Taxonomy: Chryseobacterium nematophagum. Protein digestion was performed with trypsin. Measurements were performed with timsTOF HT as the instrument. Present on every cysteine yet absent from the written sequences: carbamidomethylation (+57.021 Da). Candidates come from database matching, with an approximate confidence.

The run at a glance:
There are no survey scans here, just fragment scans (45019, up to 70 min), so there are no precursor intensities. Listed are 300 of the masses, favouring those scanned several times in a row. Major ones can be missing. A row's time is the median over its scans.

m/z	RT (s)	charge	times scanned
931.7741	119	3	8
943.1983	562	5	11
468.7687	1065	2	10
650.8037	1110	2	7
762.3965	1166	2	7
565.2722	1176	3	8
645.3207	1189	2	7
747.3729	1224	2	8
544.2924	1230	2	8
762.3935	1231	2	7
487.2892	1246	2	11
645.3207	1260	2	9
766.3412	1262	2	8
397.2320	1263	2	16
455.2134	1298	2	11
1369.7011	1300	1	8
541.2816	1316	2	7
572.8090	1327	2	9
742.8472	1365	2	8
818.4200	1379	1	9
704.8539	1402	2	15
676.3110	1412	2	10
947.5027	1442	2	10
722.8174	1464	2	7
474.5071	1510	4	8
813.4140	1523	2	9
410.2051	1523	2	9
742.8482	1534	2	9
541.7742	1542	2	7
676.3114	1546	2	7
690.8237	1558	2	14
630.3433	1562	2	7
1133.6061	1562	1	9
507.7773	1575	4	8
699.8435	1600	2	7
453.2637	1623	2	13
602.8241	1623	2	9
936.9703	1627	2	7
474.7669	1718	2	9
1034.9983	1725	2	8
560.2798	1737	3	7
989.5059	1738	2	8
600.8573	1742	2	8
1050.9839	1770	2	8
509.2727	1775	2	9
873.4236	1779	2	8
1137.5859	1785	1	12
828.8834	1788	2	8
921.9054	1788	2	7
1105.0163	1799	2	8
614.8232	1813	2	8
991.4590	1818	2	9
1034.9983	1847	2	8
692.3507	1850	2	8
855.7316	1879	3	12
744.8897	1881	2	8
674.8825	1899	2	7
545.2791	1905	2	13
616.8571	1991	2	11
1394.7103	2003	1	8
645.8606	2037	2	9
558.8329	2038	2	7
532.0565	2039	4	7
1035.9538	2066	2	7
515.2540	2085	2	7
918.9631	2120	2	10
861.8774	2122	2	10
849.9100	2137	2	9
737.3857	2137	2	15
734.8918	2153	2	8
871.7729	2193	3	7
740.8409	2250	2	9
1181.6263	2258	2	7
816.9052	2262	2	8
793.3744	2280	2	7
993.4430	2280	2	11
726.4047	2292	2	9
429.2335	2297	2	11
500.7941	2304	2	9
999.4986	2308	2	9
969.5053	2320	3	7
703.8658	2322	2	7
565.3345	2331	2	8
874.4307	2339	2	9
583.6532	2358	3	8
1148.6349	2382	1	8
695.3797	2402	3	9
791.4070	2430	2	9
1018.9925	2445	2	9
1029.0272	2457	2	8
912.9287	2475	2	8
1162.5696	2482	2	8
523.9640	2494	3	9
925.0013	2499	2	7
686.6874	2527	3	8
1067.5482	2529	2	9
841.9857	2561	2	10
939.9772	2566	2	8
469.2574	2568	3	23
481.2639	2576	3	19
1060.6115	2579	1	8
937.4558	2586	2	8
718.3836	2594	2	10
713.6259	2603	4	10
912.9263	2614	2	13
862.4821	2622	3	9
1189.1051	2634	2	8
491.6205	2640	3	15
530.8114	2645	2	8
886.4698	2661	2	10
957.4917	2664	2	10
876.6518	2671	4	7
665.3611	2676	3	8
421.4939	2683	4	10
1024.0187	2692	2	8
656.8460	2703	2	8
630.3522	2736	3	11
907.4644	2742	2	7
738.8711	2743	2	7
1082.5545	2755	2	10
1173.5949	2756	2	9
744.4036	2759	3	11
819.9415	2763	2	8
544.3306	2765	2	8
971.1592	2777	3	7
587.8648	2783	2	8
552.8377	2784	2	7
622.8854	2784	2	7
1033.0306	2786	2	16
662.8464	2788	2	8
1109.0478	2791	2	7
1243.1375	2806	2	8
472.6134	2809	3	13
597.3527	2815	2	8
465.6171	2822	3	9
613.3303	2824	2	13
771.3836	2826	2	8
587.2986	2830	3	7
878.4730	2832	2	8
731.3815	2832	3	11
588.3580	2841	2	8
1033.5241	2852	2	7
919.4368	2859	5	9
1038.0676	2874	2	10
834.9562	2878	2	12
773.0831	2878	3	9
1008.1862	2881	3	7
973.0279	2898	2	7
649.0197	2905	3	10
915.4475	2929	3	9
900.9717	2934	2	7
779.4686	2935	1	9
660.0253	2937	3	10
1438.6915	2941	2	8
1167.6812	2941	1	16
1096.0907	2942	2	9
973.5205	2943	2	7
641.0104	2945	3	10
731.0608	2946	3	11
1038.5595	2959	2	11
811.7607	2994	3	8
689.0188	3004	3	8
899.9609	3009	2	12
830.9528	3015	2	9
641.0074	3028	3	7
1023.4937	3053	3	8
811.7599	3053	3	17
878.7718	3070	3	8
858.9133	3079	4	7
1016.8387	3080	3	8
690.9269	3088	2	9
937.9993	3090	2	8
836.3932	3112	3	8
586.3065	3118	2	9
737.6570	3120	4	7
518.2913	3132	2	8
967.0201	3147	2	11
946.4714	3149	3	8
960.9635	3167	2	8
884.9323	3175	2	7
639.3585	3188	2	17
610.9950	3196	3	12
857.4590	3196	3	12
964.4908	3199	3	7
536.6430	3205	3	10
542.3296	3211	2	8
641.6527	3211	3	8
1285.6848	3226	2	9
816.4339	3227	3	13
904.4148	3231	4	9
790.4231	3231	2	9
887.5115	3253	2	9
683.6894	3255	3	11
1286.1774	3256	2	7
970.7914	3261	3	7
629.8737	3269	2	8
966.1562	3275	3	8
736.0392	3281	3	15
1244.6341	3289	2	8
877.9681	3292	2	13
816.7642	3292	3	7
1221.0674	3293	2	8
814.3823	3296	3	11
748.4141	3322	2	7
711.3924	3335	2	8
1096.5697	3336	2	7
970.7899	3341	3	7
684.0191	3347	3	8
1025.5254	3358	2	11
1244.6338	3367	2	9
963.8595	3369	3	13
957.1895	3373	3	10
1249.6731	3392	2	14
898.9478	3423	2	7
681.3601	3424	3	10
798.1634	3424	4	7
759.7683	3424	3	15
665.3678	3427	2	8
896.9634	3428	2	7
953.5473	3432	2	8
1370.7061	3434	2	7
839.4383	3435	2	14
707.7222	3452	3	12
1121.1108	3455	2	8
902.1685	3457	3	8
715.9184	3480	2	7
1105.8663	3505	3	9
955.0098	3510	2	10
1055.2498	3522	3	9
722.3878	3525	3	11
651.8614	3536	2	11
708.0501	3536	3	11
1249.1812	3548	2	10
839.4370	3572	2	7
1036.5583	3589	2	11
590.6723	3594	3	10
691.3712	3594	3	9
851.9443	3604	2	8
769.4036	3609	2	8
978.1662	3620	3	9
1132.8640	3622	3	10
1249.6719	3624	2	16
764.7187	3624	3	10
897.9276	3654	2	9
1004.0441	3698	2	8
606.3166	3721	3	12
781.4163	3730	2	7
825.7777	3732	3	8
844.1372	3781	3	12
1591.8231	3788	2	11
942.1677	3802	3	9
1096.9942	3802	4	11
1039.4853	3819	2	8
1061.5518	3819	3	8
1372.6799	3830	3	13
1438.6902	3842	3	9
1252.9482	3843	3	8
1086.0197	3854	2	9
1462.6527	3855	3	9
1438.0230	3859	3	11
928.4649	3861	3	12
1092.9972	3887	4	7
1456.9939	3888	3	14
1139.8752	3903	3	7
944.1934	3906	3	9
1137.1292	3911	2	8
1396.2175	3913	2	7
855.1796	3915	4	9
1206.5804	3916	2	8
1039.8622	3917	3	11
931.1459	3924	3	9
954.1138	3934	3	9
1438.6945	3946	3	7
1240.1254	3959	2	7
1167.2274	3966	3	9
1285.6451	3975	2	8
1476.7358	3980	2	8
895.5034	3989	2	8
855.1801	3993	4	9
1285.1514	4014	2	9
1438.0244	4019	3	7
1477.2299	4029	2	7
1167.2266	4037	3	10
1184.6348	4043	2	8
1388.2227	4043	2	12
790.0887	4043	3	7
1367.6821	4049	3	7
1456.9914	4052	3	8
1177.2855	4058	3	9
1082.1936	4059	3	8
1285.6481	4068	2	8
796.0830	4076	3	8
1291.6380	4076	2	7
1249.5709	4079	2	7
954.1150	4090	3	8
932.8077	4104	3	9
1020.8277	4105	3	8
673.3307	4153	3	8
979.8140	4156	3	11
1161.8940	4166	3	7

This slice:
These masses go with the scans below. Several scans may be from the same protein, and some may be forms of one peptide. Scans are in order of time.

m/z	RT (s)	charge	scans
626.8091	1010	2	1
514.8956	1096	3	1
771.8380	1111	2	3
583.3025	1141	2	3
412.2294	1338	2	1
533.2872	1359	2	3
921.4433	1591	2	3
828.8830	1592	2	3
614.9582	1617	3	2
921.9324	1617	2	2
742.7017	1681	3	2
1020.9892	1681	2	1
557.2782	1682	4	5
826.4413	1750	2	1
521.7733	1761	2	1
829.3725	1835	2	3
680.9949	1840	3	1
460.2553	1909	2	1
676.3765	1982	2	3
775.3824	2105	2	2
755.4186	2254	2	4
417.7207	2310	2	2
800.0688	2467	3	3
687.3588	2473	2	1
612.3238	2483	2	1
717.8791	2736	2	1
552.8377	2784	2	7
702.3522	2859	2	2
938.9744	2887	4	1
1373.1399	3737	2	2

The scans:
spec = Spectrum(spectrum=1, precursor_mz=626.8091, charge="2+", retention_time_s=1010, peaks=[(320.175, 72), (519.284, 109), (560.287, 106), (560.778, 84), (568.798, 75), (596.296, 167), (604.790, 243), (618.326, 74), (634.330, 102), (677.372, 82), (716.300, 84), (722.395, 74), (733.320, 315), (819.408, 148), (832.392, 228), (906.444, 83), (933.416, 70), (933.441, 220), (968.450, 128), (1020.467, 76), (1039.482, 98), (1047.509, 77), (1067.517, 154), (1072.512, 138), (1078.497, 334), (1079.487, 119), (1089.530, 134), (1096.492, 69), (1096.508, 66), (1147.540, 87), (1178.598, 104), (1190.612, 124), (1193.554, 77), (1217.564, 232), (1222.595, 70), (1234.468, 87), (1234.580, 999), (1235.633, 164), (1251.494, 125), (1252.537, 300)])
Interpreted peaks:
ion	m/z
y7	733.320
y8	832.392
y9	933.441
y10	1089.530
b2	320.175
b5	634.330
b7	819.408
b8	906.444
b10	1078.497
y7-NH3	716.300
y10-NH3	1072.512
ID: YRTVNANSGDR (prob. 99%)
Source protein: RHS repeat protein (D1632_15390, A0A3M7L862)

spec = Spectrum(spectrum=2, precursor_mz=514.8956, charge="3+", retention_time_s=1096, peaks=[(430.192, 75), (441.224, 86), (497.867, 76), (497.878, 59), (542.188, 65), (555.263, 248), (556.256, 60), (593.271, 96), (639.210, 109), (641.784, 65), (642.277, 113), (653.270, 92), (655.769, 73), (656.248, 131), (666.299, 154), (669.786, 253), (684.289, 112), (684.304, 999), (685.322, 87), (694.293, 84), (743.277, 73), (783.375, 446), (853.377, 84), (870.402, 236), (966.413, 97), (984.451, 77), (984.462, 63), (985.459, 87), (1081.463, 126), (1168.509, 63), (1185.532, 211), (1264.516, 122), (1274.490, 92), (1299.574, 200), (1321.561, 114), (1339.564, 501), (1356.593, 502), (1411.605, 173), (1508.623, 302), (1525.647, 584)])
Interpreted peaks:
ion	m/z
y3	441.224
y4	555.263
y5	684.304
y6	783.375
y7	870.402
y8	984.451
y10	1185.532
y10²⁺	593.271
y11	1299.574
y12	1356.593
y5-H2O	666.299
y7-NH3	853.377
y9-NH3	1081.463
y10-NH3	1168.509
y11-NH3²⁺	641.784
y12-NH3	1339.564
y12-H2O²⁺	669.786
b6-NH3	656.248
b7-NH3	743.277
internal NSVE	430.192
y8 13C	985.459
ID: WGNSNNSVENHQ[Deamidated]R (prob. 90%)
Source protein: RHS repeat protein (D1632_15390, A0A3M7L862)

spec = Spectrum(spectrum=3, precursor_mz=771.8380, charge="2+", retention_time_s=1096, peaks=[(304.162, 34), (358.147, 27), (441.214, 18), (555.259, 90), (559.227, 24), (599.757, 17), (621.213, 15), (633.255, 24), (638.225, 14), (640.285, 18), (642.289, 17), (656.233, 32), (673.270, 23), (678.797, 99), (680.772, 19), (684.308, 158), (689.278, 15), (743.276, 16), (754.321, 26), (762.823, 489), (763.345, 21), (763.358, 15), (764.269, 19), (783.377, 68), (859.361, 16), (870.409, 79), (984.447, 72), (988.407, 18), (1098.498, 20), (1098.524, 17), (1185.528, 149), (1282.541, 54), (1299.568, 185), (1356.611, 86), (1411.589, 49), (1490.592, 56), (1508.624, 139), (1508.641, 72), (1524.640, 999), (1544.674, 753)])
The same neutral mass as scan 2, at another charge and at about the same time. Recurring here: that scan's y4, y5, y6, y7, y8, y10, y11 and y12.
Interpreted peaks:
ion	m/z
y2	304.162
y3	441.214
y4	555.259
y5	684.308
y6	783.377
y7	870.409
y8	984.447
y9	1098.498
y10	1185.528
y11	1299.568
y12	1356.611
y12²⁺	678.797
b3	358.147
b5	559.227
b6	673.270
b8	859.361
b9	988.407
y11-NH3	1282.541
b6-NH3	656.233
b7-NH3	743.276
prec-H2O²⁺	762.823
ID: WGNSNNSVENHQ[Deamidated]R (prob. 98%)
Source protein: RHS repeat protein (D1632_15390, A0A3M7L862)

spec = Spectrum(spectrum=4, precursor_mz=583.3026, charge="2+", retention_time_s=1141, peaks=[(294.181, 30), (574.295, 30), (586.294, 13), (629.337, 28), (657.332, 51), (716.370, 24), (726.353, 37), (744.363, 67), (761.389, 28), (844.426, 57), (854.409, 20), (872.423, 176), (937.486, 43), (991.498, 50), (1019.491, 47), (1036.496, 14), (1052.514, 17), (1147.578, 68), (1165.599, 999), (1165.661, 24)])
Interpreted peaks:
ion	m/z
y2	294.181
y8	937.486
y9	1052.514
b5	586.294
b6	657.332
b7	744.363
b8	872.423
b9	1019.491
b7-H2O	726.353
b8-H2O	854.409
a6	629.337
a7	716.370
a8	844.426
a9	991.498
prec-H2O²⁺	574.295
prec	1165.599
ID: IDRNSASQFK (prob. 99%)
Source protein: RHS repeat protein (D1632_15390, A0A3M7L862)

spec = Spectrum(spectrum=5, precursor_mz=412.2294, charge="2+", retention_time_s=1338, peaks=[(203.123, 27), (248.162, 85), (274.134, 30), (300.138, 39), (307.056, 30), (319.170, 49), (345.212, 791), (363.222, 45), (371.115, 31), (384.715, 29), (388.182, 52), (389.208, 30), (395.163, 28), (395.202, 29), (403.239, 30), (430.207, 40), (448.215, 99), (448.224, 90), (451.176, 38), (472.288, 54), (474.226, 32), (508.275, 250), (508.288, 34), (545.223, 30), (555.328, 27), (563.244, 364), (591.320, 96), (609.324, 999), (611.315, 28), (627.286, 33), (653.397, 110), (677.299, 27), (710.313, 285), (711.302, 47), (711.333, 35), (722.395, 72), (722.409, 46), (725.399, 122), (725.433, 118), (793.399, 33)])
Interpreted peaks:
ion	m/z
y2	248.162
y3	345.212
y4	508.275
y5	609.324
y6	722.409
y5-H2O	591.320
ID: TITYPTK (prob. 99%)
Source protein: RHS repeat protein (D1632_15390, A0A3M7L862)

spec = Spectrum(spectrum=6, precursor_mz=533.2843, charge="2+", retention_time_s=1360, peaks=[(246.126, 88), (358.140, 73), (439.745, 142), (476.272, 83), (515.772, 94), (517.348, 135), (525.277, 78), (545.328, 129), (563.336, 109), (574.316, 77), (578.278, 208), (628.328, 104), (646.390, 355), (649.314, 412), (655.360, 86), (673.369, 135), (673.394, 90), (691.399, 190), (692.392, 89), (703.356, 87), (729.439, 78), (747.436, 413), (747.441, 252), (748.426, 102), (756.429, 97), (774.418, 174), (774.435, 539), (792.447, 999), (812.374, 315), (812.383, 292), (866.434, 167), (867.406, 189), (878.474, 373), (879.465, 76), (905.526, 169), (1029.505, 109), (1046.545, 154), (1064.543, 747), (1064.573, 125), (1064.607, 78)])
Interpreted peaks:
ion	m/z
y5	563.336
y6	691.399
y7	792.447
y8	905.526
y5-H2O	545.328
y6-H2O	673.394
y7-H2O	774.435
a2	246.126
ID: CLTQTTTIK (prob. 99%)
Source protein: RHS repeat protein (D1632_15390, A0A3M7L862)
Likely also present: DAMTETLKR, 2+, precursor 532.77. Ions: y4 517.348, y5 646.390, y6 747.436, y7 878.474

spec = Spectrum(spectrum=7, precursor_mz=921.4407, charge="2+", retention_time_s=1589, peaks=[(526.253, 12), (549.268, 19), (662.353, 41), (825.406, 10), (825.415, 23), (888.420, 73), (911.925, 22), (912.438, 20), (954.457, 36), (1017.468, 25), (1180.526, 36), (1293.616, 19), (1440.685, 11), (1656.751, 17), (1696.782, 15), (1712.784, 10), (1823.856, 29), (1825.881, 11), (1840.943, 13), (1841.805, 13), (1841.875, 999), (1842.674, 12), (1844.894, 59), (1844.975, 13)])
Interpreted peaks:
ion	m/z
y4	526.253
y7	888.420
y8	1017.468
y9	1180.526
y10	1293.616
y11	1440.685
y13	1656.751
b5	549.268
b6	662.353
b7	825.415
b8	954.457
prec-H2O²⁺	912.438
prec	1841.875
ID: GKSEFIYEPHQYSEK (prob. 99%)
Source protein: RHS repeat protein (D1632_15390, A0A3M7L862)

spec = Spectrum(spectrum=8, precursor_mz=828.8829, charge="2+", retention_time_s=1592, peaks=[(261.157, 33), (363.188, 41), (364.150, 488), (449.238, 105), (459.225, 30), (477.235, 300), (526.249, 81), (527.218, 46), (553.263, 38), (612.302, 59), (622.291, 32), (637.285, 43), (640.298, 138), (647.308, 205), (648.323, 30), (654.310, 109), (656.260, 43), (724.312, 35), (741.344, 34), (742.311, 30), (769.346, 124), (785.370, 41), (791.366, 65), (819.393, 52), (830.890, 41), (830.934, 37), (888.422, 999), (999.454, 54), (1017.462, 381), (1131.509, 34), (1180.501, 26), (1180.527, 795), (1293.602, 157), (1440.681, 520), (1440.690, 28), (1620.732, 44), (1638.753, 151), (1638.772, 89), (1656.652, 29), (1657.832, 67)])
Compared with scan 7, this peptide measures about 185.12 Da lighter. The peaks in common include that scan's y4, y7, y8, y9, y10 and y11. Moved by the same mass: scan 7's b5 to 364.150 (b3 here), b6 to 477.235 (b4 here), b7 to 640.298 (b5 here), b8 to 769.346 (b6 here).
Interpreted peaks:
ion	m/z
y3	363.188
y4	526.249
y5	654.310
y6	791.366
y7	888.422
y8	1017.462
y9	1180.527
y10	1293.602
y10²⁺	647.308
y11	1440.681
y12²⁺	785.370
b3	364.150
b4	477.235
b5	640.298
b6	769.346
b9	1131.509
y5-NH3	637.285
y8-H2O	999.454
b4-H2O	459.225
b5-H2O	622.291
a4	449.238
a5	612.302
a6	741.344
internal FI	261.157
internal EFIY	553.263
internal PHQYSE	742.311
ID: SEFIYEPHQYSEK (prob. 99%)
Source protein: RHS repeat protein (D1632_15390, A0A3M7L862)

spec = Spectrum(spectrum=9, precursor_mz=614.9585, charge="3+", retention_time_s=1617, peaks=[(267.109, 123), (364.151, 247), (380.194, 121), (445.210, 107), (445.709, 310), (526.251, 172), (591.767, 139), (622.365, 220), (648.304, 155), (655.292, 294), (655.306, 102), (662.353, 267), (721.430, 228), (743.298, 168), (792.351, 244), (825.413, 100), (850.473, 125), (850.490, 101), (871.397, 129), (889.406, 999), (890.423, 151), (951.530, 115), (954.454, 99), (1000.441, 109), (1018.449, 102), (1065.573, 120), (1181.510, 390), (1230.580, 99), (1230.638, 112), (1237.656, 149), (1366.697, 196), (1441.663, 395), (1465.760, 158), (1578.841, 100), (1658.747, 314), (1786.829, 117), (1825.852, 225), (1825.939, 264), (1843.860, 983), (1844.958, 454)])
Relative to scan 7, the neutral mass is about 0.99 Da heavier. Recurring here: scan 7's b6, b7, b8 and y4. Moved by the same mass: scan 7's y7 to 889.406, y8 to 1018.449, y9 to 1181.510, y11 to 1441.663.
Interpreted peaks:
ion	m/z
y4	526.251
y5	655.292
y6	792.351
y7	889.406
y7²⁺	445.210
y8	1018.449
y9	1181.510
y11	1441.663
b6	662.353
b7	825.413
b8	954.454
y7-H2O	871.397
y8-H2O	1000.441
internal SEF	364.151
internal PHQ[Deamidated]YSE	743.298
ID: GKSEFIYEPHQ[Deamidated]YSEK (prob. 99%)
Source protein: RHS repeat protein (D1632_15390, A0A3M7L862)

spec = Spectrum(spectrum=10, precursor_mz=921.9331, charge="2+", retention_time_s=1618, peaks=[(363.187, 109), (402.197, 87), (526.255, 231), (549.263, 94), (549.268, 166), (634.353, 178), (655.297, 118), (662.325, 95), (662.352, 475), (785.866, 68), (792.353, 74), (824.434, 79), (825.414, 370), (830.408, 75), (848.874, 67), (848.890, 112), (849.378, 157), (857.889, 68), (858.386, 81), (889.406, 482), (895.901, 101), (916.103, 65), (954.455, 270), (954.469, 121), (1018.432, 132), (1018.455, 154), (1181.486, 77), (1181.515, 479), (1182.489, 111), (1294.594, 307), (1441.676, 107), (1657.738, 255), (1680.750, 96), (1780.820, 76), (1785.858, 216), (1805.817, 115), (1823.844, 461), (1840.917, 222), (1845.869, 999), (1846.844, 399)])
Same neutral mass as scan 9, at another charge and at about the same time. The peaks in common include scan 9's b8, y4, y5, y6, y7, y8, y9 and y11.
Interpreted peaks:
ion	m/z
y3	363.187
y4	526.255
y5	655.297
y6	792.353
y7	889.406
y8	1018.455
y9	1181.515
y10	1294.594
y11	1441.676
y12²⁺	785.866
y13	1657.738
y14	1785.858
b4	402.197
b5	549.268
b6	662.352
b7	825.414
b8	954.455
b14²⁺	848.874
a6	634.353
ID: GKSEFIYEPHQ[Deamidated]YSEK (prob. 99%)
Source protein: RHS repeat protein (D1632_15390, A0A3M7L862)

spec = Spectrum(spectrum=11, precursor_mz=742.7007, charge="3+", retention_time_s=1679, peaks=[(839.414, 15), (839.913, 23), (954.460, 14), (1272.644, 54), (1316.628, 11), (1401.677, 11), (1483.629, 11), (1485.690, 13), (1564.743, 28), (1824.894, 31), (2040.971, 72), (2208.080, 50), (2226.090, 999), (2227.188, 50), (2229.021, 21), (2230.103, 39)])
Compared with scan 7, the neutral mass is about 384.21 Da heavier. Shared peaks include that scan's b8. Moved by the same mass: scan 7's y7 to 1272.644 (y10 here), y8 to 1401.677 (y11 here), y9 to 1564.743 (y12 here), y11 to 1824.894 (y14 here), y13 to 2040.971 (y16 here).
Interpreted peaks:
ion	m/z
y10	1272.644
y11	1401.677
y12	1564.743
y13²⁺	839.414
y14	1824.894
y16	2040.971
b8	954.460
b11	1316.628
prec	2226.090
y13²⁺ 13C	839.913
ID: GKSEFIYEPHQYSEKIDR (prob. 90%)
Source protein: RHS repeat protein (D1632_15390, A0A3M7L862)

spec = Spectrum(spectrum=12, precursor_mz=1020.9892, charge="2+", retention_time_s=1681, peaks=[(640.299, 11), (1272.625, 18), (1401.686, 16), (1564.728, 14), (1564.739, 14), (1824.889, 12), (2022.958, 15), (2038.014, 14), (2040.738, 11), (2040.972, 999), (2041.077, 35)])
Relative to scan 11, the neutral mass is about 185.12 Da lighter. Recurring here: that scan's y10, y11, y12 and y14.
Interpreted peaks:
ion	m/z
y10	1272.625
y11	1401.686
y12	1564.739
y14	1824.889
b5	640.299
prec	2040.972
ID: SEFIYEPHQYSEKIDR (prob. 90%)
Source protein: RHS repeat protein (D1632_15390, A0A3M7L862)

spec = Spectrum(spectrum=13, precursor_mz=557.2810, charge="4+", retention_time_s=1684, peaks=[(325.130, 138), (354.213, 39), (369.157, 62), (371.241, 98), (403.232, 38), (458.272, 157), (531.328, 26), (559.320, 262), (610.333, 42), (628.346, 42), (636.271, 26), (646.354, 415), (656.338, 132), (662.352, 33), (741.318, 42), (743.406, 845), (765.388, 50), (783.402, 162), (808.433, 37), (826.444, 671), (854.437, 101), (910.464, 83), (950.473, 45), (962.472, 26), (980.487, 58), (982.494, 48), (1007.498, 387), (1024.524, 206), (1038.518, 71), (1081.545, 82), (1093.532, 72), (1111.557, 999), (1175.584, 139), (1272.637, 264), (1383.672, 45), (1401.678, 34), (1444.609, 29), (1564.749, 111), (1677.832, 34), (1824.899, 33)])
The same neutral mass as scan 11, at another charge and at about the same time. The peaks in common include that scan's y10, y11, y12 and y14.
Interpreted peaks:
ion	m/z
y3	403.232
y4	531.328
y7	910.464
y8	1038.518
y9	1175.584
y10	1272.637
y11	1401.678
y12	1564.749
y13	1677.832
y14	1824.899
b6	662.352
y11-H2O	1383.672
ID: GKSEFIYEPHQYSEKIDR (prob. 90%)
Source protein: RHS repeat protein (D1632_15390, A0A3M7L862)

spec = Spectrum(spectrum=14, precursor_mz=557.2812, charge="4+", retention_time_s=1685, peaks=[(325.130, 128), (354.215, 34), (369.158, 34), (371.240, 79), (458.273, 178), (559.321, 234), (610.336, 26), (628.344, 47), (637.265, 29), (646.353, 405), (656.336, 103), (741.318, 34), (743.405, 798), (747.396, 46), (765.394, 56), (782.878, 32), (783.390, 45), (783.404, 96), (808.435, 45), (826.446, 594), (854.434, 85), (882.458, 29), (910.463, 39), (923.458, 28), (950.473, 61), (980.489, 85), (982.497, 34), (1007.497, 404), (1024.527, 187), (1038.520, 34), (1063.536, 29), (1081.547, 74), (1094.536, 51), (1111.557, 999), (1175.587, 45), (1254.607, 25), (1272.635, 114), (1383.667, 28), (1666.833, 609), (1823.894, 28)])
Same precursor as scan 13 and at about the same time. Recurring here: that scan's y7, y8, y9 and y10.
Interpreted peaks:
ion	m/z
y6	747.396
y7	910.463
y8	1038.520
y9	1175.587
y10	1272.635
y12²⁺	782.878
b15	1823.894
y10-H2O	1254.607
y11-H2O	1383.667
ID: GKSEFIYEPHQYSEKIDR (prob. 90%)
Source protein: RHS repeat protein (D1632_15390, A0A3M7L862)

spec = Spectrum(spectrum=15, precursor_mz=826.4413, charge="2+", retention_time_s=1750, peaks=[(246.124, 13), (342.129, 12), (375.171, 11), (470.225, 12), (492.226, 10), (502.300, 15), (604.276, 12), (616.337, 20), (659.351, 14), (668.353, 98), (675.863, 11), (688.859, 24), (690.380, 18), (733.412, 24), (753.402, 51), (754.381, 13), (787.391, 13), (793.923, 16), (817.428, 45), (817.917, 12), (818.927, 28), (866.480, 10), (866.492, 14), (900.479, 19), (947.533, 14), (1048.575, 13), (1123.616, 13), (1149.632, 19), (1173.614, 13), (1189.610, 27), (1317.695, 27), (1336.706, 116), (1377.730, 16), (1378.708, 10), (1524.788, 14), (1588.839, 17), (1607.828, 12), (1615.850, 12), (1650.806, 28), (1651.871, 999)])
Interpreted peaks:
ion	m/z
y4	492.226
y6	733.412
y8	947.533
y9	1048.575
y10	1149.632
b3	375.171
b5	604.276
b12²⁺	688.859
a2	246.124
prec-H2O²⁺	817.428
prec-NH3²⁺	817.917
ID: CLTQTTTIKITDEK (prob. 90%)
Source protein: RHS repeat protein (D1632_15390, A0A3M7L862)

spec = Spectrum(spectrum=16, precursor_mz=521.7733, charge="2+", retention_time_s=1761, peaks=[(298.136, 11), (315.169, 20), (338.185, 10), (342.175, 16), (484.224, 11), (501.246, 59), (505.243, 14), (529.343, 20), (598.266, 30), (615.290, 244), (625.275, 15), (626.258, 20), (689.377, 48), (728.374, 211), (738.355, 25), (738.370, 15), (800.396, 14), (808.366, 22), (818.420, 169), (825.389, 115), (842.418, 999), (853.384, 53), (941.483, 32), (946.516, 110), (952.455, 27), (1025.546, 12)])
Interpreted peaks:
ion	m/z
y2	338.185
y3	501.246
y4	615.290
y5	728.374
y6	842.418
y7	941.483
b3	315.169
y3-NH3	484.224
y4-NH3	598.266
y6-NH3	825.389
internal NLN	342.175
internal NLNY	505.243
ID: TVNLNYYR (prob. 99%)
Source protein: RHS repeat protein (D1632_15390, A0A3M7L862)

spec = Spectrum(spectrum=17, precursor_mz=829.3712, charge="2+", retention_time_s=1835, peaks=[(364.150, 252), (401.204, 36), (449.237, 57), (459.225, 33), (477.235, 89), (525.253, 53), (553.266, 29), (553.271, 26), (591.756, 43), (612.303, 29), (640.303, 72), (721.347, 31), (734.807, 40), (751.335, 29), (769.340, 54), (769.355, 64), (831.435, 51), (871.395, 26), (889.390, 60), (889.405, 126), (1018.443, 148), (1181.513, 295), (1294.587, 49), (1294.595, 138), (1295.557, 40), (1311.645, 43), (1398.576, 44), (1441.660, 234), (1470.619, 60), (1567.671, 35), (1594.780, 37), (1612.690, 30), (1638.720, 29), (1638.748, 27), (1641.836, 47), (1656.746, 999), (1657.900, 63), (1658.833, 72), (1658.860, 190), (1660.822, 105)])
Relative to scan 8, this peptide measures about 0.98 Da heavier. The peaks in common include scan 8's b3, b4, b5 and b6. Moved by the same mass: that scan's y7 to 889.405, y8 to 1018.443, y9 to 1181.513, y10 to 1294.595, y11 to 1441.660.
Interpreted peaks:
ion	m/z
y7	889.405
y8	1018.443
y9	1181.513
y10	1294.595
y11	1441.660
b3	364.150
b4	477.235
b5	640.303
b6	769.340
b10	1295.557
y7-H2O	871.395
b4-H2O	459.225
b6-H2O	751.335
a4	449.237
a5	612.303
internal EFIY	553.266
ID: SEFIYEPHQ[Deamidated]YSEK (prob. 90%)
Source protein: RHS repeat protein (D1632_15390, A0A3M7L862)

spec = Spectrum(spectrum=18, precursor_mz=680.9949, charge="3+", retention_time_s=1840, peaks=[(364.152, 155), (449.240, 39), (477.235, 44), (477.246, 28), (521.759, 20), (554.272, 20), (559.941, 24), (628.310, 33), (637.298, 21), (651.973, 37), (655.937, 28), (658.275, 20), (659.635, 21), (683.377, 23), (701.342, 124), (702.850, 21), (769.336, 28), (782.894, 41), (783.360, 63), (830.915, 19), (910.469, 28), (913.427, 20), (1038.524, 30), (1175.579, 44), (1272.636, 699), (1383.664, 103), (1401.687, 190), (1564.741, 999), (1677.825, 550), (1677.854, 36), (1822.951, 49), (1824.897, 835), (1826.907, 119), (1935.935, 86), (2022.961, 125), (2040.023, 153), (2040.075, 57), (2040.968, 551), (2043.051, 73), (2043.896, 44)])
The same neutral mass as scan 12, in a different charge state, but 3 min later. The peaks in common include scan 12's y10, y11, y12 and y14.
Interpreted peaks:
ion	m/z
y7	910.469
y8	1038.524
y9	1175.579
y10	1272.636
y11	1401.687
y11²⁺	701.342
y12	1564.741
y13	1677.825
y14	1824.897
b3	364.152
b4	477.235
b6	769.336
y10-NH3²⁺	628.310
y11-H2O	1383.664
y15-H2O	1935.935
a4	449.240
prec	2040.968
ID: SEFIYEPHQYSEKIDR (prob. 99%)
Source protein: RHS repeat protein (D1632_15390, A0A3M7L862)

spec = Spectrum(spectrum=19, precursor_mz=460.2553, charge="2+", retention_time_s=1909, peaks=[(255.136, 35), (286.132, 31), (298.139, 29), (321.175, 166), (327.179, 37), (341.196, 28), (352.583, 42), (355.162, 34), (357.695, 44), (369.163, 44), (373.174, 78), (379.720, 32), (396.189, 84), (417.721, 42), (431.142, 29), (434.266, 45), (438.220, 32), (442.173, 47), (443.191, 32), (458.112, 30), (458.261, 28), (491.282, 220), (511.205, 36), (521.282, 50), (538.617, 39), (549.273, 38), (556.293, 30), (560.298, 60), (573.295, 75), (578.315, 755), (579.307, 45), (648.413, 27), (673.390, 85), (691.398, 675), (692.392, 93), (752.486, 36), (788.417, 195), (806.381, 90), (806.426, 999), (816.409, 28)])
Interpreted peaks:
ion	m/z
y3	321.175
y4	434.266
y5	491.282
y6	578.315
y7	691.398
y8	806.426
y6-H2O	560.298
y7-H2O	673.390
y8-H2O	788.417
internal DISG	373.174
ID: IDISGLSSK (prob. 99%)
Source protein: RHS repeat protein (D1632_15390, A0A3M7L862)

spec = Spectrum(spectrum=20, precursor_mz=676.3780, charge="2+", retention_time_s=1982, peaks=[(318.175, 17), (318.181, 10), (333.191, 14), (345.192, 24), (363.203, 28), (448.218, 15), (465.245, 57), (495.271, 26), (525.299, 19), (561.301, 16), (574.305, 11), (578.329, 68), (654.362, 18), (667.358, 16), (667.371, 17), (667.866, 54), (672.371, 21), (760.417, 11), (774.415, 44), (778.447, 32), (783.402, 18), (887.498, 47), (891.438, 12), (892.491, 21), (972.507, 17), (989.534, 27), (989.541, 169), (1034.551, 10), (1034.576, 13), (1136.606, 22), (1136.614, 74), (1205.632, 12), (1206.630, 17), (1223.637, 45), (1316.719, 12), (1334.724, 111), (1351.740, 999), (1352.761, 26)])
Interpreted peaks:
ion	m/z
y3	318.175
y4	465.245
y5	578.329
y7	778.447
y8	892.491
y9	989.541
y9²⁺	495.271
y10	1136.606
y11	1223.637
b3	363.203
b5	574.305
b7	774.415
b8	887.498
b9	1034.576
b11	1205.632
y4-NH3	448.218
y5-NH3	561.301
y9-NH3	972.507
b3-H2O	345.192
prec-H2O²⁺	667.371
prec-NH3²⁺	667.866
prec	1351.740
internal PNTVL	525.299
internal PNTVLF	672.371
b11 13C	1206.630
ID: KSFPNTVLFNGK (prob. 99%)
Source protein: RHS repeat protein (D1632_15390, A0A3M7L862)

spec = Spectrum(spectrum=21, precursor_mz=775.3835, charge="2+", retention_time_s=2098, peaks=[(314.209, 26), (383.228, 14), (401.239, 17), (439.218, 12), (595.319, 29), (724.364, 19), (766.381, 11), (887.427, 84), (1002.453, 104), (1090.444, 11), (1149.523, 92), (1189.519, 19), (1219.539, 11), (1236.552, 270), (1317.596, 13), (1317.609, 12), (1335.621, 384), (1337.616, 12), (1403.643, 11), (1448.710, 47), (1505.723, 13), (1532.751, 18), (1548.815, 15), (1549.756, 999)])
Interpreted peaks:
ion	m/z
y3	439.218
y4	595.319
y5	724.364
y6	887.427
y7	1002.453
y8	1149.523
y9	1236.552
y10	1335.621
y11	1448.710
b3	314.209
b4	401.239
b11	1403.643
y9-NH3	1219.539
y10-H2O	1317.609
b4-H2O	383.228
prec-H2O²⁺	766.381
prec	1549.756
ID: TIVSFDYERYEK (prob. 99%)
Source protein: RHS repeat protein (D1632_15390, A0A3M7L862)

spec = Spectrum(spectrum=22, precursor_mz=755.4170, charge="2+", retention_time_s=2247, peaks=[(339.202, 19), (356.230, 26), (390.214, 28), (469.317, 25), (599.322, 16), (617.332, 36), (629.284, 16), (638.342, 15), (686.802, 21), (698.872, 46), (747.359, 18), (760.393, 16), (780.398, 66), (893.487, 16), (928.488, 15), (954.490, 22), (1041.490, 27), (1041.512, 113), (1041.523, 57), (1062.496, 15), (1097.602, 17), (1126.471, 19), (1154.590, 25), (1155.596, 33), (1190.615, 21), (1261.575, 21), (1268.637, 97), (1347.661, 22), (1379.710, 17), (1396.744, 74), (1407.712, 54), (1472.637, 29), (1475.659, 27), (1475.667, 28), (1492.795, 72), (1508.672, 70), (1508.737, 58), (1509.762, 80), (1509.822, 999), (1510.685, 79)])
Interpreted peaks:
ion	m/z
y4	390.214
y6	617.332
y7	780.398
y9	1041.512
y10	1154.590
y11	1268.637
y12	1396.744
y12²⁺	698.872
b3	356.230
b4	469.317
b7	893.487
y6-H2O	599.322
y12-NH3	1379.710
b3-NH3	339.202
prec	1509.822
y10 13C	1155.596
ID: LKNINFYNITGGR (prob. 99%)
Source protein: RHS repeat protein (D1632_15390, A0A3M7L862)

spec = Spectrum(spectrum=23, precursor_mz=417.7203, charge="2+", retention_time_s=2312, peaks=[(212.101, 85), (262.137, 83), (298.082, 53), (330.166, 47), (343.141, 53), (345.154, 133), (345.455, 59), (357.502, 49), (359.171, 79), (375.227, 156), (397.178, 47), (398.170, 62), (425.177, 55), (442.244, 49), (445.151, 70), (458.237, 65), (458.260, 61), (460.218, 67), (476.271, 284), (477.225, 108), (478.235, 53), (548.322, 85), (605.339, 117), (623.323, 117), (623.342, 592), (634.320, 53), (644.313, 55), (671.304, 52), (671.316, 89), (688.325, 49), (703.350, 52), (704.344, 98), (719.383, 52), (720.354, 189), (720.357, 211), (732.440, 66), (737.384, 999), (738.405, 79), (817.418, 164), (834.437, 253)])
Interpreted peaks:
ion	m/z
y2	262.137
y3	375.227
y4	476.271
y5	623.342
y6	737.384
b2	212.101
b3	359.171
b4	460.218
b6	688.325
y4-H2O	458.260
y5-H2O	605.339
y6-H2O	719.383
y6-NH3	720.357
b6-NH3	671.304
prec	834.437
internal TLD	330.166
ID: PNFTLDK (prob. 99%)
Source protein: RHS repeat protein (D1632_15390, A0A3M7L862)

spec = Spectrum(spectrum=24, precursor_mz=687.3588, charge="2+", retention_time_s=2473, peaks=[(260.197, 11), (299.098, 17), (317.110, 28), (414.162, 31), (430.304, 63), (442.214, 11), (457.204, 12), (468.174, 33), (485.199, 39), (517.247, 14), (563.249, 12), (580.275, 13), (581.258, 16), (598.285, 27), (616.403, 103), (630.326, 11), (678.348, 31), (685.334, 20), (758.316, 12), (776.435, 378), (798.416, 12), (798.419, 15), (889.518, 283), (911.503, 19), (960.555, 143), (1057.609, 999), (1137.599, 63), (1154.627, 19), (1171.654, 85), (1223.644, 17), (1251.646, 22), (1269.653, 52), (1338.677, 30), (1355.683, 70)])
Interpreted peaks:
ion	m/z
y2	260.197
y4	430.304
y6	616.403
y7	776.435
y8	889.518
y9	960.555
y10	1057.609
y11	1171.654
b3	317.110
b4	414.162
b5	485.199
b6	598.285
b7	758.316
y11-NH3	1154.627
b3-H2O	299.098
b5-NH3	468.174
b6-H2O	580.275
b6-NH3	581.258
a5	457.204
prec-H2O²⁺	678.348
internal PALC	442.214
ID: DSNPALCSVGLIK (prob. 99%)
Source protein: RHS repeat protein (D1632_15390, A0A3M7L862)

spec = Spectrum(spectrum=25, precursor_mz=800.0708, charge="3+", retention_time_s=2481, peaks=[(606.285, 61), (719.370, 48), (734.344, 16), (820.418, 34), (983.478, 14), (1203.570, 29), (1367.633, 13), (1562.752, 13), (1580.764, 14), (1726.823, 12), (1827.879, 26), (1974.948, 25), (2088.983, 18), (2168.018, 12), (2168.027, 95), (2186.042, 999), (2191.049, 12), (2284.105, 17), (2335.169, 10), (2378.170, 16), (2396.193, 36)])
Interpreted peaks:
ion	m/z
y5	606.285
y6	719.370
y7	820.418
y8	983.478
y15	1726.823
y16	1827.879
y17	1974.948
y18	2088.983
y19	2186.042
y19-H2O	2168.027
ID: LVPNFTLDKNTGDYTITDNTR (prob. 90%)
Source protein: RHS repeat protein (D1632_15390, A0A3M7L862)

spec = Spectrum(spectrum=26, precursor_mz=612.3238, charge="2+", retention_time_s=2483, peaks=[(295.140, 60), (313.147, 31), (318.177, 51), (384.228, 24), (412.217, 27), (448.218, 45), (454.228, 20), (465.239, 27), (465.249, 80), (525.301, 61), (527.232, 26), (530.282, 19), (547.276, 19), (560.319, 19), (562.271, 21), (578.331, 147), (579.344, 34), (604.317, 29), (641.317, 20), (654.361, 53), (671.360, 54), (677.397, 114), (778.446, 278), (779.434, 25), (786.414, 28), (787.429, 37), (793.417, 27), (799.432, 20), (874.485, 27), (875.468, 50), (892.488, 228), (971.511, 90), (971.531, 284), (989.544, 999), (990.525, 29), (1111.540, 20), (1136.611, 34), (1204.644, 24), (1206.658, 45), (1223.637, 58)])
Compared with scan 20, this peptide measures about 128.11 Da lighter. Recurring here: scan 20's y3, y4, y5, y7, y8, y9 and y10.
Interpreted peaks:
ion	m/z
y3	318.177
y4	465.249
y5	578.331
y6	677.397
y7	778.446
y8	892.488
y9	989.544
y10	1136.611
y4-NH3	448.218
y8-H2O	874.485
y8-NH3	875.468
y9-H2O	971.531
prec	1223.637
internal PNTV	412.217
internal PNTVL	525.301
ID: SFPNTVLFNGK (prob. 99%)
Source protein: RHS repeat protein (D1632_15390, A0A3M7L862)

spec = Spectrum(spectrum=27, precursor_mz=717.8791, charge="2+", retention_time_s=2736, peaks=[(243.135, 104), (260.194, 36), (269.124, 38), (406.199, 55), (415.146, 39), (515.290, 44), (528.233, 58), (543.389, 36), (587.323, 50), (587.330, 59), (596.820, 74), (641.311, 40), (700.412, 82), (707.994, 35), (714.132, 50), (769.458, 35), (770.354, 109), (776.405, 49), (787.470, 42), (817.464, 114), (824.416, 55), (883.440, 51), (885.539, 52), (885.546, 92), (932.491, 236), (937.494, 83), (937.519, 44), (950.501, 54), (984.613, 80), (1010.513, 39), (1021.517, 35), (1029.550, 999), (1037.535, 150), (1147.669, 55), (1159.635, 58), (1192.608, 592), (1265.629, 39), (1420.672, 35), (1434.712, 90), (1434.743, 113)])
Interpreted peaks:
ion	m/z
y2	260.194
y7	817.464
y8	932.491
y9	1029.550
y10	1192.608
b2	243.135
b3	406.199
prec	1434.743
internal PN[Deamidated]SD	415.146
internal PN[Deamidated]SDI	528.233
internal PN[Deamidated]SDIL	641.311
ID: IEYPN[Deamidated]SDILEIK (prob. 70%)
Source protein: RHS repeat protein (D1632_15390, A0A3M7L862), if the peptide is right

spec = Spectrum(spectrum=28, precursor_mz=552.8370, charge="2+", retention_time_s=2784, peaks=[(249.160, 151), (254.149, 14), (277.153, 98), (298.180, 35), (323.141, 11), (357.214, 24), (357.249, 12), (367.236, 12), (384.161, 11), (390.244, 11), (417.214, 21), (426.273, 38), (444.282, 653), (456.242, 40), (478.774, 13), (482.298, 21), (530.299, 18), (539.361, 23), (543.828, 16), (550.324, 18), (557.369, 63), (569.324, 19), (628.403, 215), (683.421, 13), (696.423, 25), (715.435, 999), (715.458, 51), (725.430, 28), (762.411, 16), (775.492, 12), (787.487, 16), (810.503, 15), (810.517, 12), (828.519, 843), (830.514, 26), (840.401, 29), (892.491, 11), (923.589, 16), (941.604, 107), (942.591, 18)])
Interpreted peaks:
ion	m/z
y4	444.282
y5	557.369
y6	628.403
y7	715.435
y8	828.519
y9	941.604
b2	277.153
y4-H2O	426.273
y5-H2O	539.361
y8-H2O	810.503
y9-H2O	923.589
b5-H2O	530.299
a2	249.160
prec-H2O²⁺	543.828
ID: YLISAIPSLK (prob. 99%)
Source protein: RHS repeat protein (D1632_15390, A0A3M7L862)

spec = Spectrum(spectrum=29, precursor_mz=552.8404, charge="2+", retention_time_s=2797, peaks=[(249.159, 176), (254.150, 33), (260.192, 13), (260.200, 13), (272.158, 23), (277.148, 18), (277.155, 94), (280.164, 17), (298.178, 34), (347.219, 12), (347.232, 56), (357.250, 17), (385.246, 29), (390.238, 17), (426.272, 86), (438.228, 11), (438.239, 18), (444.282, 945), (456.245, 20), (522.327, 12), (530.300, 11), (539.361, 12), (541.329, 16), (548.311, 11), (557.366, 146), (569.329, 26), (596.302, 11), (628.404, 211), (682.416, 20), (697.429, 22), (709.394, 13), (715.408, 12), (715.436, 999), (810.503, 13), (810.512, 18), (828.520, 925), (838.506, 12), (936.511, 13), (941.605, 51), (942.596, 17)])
Same precursor as scan 28 and at about the same time. Recurring here: that scan's b2, y4, y5, y6, y7, y8 and y9.
Interpreted peaks:
ion	m/z
y2	260.200
y3	347.232
y4	444.282
y5	557.366
y6	628.404
y7	715.436
y8	828.520
y9	941.605
b2	277.155
b3	390.238
b5	548.311
y4-H2O	426.272
y5-H2O	539.361
y7-H2O	697.429
y8-H2O	810.512
b5-H2O	530.300
a2	249.159
internal ISA-H2O	254.150
internal ISA	272.158
internal IPS-H2O	280.164
internal IPS	298.178
internal LISA	385.246
ID: YLISAIPSLK (prob. 99%)
Source protein: RHS repeat protein (D1632_15390, A0A3M7L862)

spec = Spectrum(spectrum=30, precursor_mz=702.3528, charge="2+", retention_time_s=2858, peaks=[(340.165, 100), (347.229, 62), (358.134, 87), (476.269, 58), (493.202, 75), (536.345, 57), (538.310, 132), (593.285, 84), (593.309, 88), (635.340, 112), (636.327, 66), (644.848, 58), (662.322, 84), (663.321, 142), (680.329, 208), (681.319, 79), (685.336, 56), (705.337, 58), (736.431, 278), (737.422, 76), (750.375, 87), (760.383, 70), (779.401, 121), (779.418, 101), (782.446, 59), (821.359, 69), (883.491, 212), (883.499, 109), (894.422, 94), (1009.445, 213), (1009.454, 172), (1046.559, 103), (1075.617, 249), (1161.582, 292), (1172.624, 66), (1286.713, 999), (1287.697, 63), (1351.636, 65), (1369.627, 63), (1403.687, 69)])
Interpreted peaks:
ion	m/z
y3	347.229
y4	476.269
y6	736.431
y7	883.491
y8	1046.559
y9	1161.582
b3	358.134
y10-H2O²⁺	636.327
prec	1403.687
ID: NQDYFFLETVK (prob. 99%)
Source protein: RHS repeat protein (D1632_15390, A0A3M7L862)

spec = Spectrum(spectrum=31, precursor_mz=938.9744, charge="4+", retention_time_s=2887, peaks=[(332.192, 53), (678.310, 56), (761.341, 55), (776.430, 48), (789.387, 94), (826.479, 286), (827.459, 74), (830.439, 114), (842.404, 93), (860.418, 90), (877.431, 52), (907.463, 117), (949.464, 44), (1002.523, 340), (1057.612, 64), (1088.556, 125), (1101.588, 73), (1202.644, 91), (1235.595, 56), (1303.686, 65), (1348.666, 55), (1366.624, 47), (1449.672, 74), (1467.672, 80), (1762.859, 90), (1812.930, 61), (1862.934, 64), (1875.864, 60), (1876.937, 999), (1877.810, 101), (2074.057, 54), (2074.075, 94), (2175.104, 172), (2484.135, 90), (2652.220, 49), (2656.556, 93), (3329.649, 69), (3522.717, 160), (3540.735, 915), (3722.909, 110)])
Compared with scan 25, this peptide measures about 1354.68 Da heavier. Shifted by that mass: that scan's y6 to 2074.057 (y19 here), y7 to 2175.104 (y20 here), y17 to 3329.649 (y30 here), y19 to 3540.735 (y32 here).
Interpreted peaks:
ion	m/z
y7	776.430
y10	1057.612
y19	2074.057
y20	2175.104
y30	3329.649
y32	3540.735
b24²⁺	1348.666
y32-H2O	3522.717
b17-NH3	1876.937
ID: LVPNFTLDKNTGDYTITDNTRDSNPALCSVGLIK (prob. 60%)
Source protein: RHS repeat protein (D1632_15390, A0A3M7L862), if the peptide is right

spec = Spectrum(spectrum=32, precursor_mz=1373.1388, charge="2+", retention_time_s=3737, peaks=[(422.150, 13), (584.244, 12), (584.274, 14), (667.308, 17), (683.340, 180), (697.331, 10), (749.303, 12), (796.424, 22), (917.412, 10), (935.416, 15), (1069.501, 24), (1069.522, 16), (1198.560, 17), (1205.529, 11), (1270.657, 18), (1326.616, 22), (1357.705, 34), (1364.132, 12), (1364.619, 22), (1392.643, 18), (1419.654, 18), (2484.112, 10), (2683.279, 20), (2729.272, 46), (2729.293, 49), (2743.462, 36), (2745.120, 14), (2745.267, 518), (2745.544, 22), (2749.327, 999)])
Interpreted peaks:
ion	m/z
y4	584.244
y5	697.331
y8	1069.522
y9	1198.560
y10	1326.616
y20	2484.112
b3	422.150
b6	749.303
b10	1205.529
b12	1419.654
prec-H2O²⁺	1364.132
prec-NH3²⁺	1364.619
prec	2745.267
ID: NFCVNNDDILTLQEPFQLM[Oxidation]FDR (prob. 90%)
Source protein: RHS repeat protein (D1632_15390, A0A3M7L862)

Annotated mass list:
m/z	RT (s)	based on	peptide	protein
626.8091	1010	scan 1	YRTVNANSGDR	RHS repeat protein (A0A3M7L862)
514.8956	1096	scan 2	WGNSNNSVENHQ[Deamidated]R	RHS repeat protein (A0A3M7L862)
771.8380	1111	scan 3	WGNSNNSVENHQ[Deamidated]R	RHS repeat protein (A0A3M7L862)
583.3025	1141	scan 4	IDRNSASQFK	RHS repeat protein (A0A3M7L862)
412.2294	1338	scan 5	TITYPTK	RHS repeat protein (A0A3M7L862)
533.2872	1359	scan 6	CLTQTTTIK	RHS repeat protein (A0A3M7L862)
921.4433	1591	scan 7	GKSEFIYEPHQYSEK	RHS repeat protein (A0A3M7L862)
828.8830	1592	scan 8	SEFIYEPHQYSEK	RHS repeat protein (A0A3M7L862)
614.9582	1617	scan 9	GKSEFIYEPHQ[Deamidated]YSEK	RHS repeat protein (A0A3M7L862)
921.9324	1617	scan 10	GKSEFIYEPHQ[Deamidated]YSEK	RHS repeat protein (A0A3M7L862)
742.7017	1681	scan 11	GKSEFIYEPHQYSEKIDR	RHS repeat protein (A0A3M7L862)
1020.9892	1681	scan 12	SEFIYEPHQYSEKIDR	RHS repeat protein (A0A3M7L862)
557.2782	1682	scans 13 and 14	GKSEFIYEPHQYSEKIDR	RHS repeat protein (A0A3M7L862)
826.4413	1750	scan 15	CLTQTTTIKITDEK	RHS repeat protein (A0A3M7L862)
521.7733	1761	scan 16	TVNLNYYR	RHS repeat protein (A0A3M7L862)
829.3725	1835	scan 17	SEFIYEPHQ[Deamidated]YSEK	RHS repeat protein (A0A3M7L862)
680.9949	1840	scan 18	SEFIYEPHQYSEKIDR	RHS repeat protein (A0A3M7L862)
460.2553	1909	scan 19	IDISGLSSK	RHS repeat protein (A0A3M7L862)
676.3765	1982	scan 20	KSFPNTVLFNGK	RHS repeat protein (A0A3M7L862)
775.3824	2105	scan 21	TIVSFDYERYEK	RHS repeat protein (A0A3M7L862)
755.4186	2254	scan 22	LKNINFYNITGGR	RHS repeat protein (A0A3M7L862)
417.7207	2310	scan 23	PNFTLDK	RHS repeat protein (A0A3M7L862)
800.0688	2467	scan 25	LVPNFTLDKNTGDYTITDNTR	RHS repeat protein (A0A3M7L862)
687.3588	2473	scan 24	DSNPALCSVGLIK	RHS repeat protein (A0A3M7L862)
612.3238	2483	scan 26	SFPNTVLFNGK	RHS repeat protein (A0A3M7L862)
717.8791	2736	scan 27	IEYPN[Deamidated]SDILEIK (uncertain)	RHS repeat protein (A0A3M7L862), if the peptide is right
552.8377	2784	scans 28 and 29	YLISAIPSLK	RHS repeat protein (A0A3M7L862)
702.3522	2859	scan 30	NQDYFFLETVK	RHS repeat protein (A0A3M7L862)
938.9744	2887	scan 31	LVPNFTLDKNTGDYTITDNTRDSNPALCSVGLIK (uncertain)	RHS repeat protein (A0A3M7L862), if the peptide is right
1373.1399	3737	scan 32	NFCVNNDDILTLQEPFQLM[Oxidation]FDR	RHS repeat protein (A0A3M7L862)

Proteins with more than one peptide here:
- Scans 1, 2, 3, 4, 5, 6, 7, 8, 9, 10, 11, 12, 13, 14, 15, 16, 17, 18, 19, 20, 21, 22, 23, 24, 25, 26, 28, 29, 30 and 32: 22 peptides of RHS repeat protein (D1632_15390, A0A3M7L862). These scans cover residues 203-211, 224-237, 287-319, 347-359, 366-412, 416-434 and 481-546 of its 1014 residues. Scans 27 and 31 may belong here too.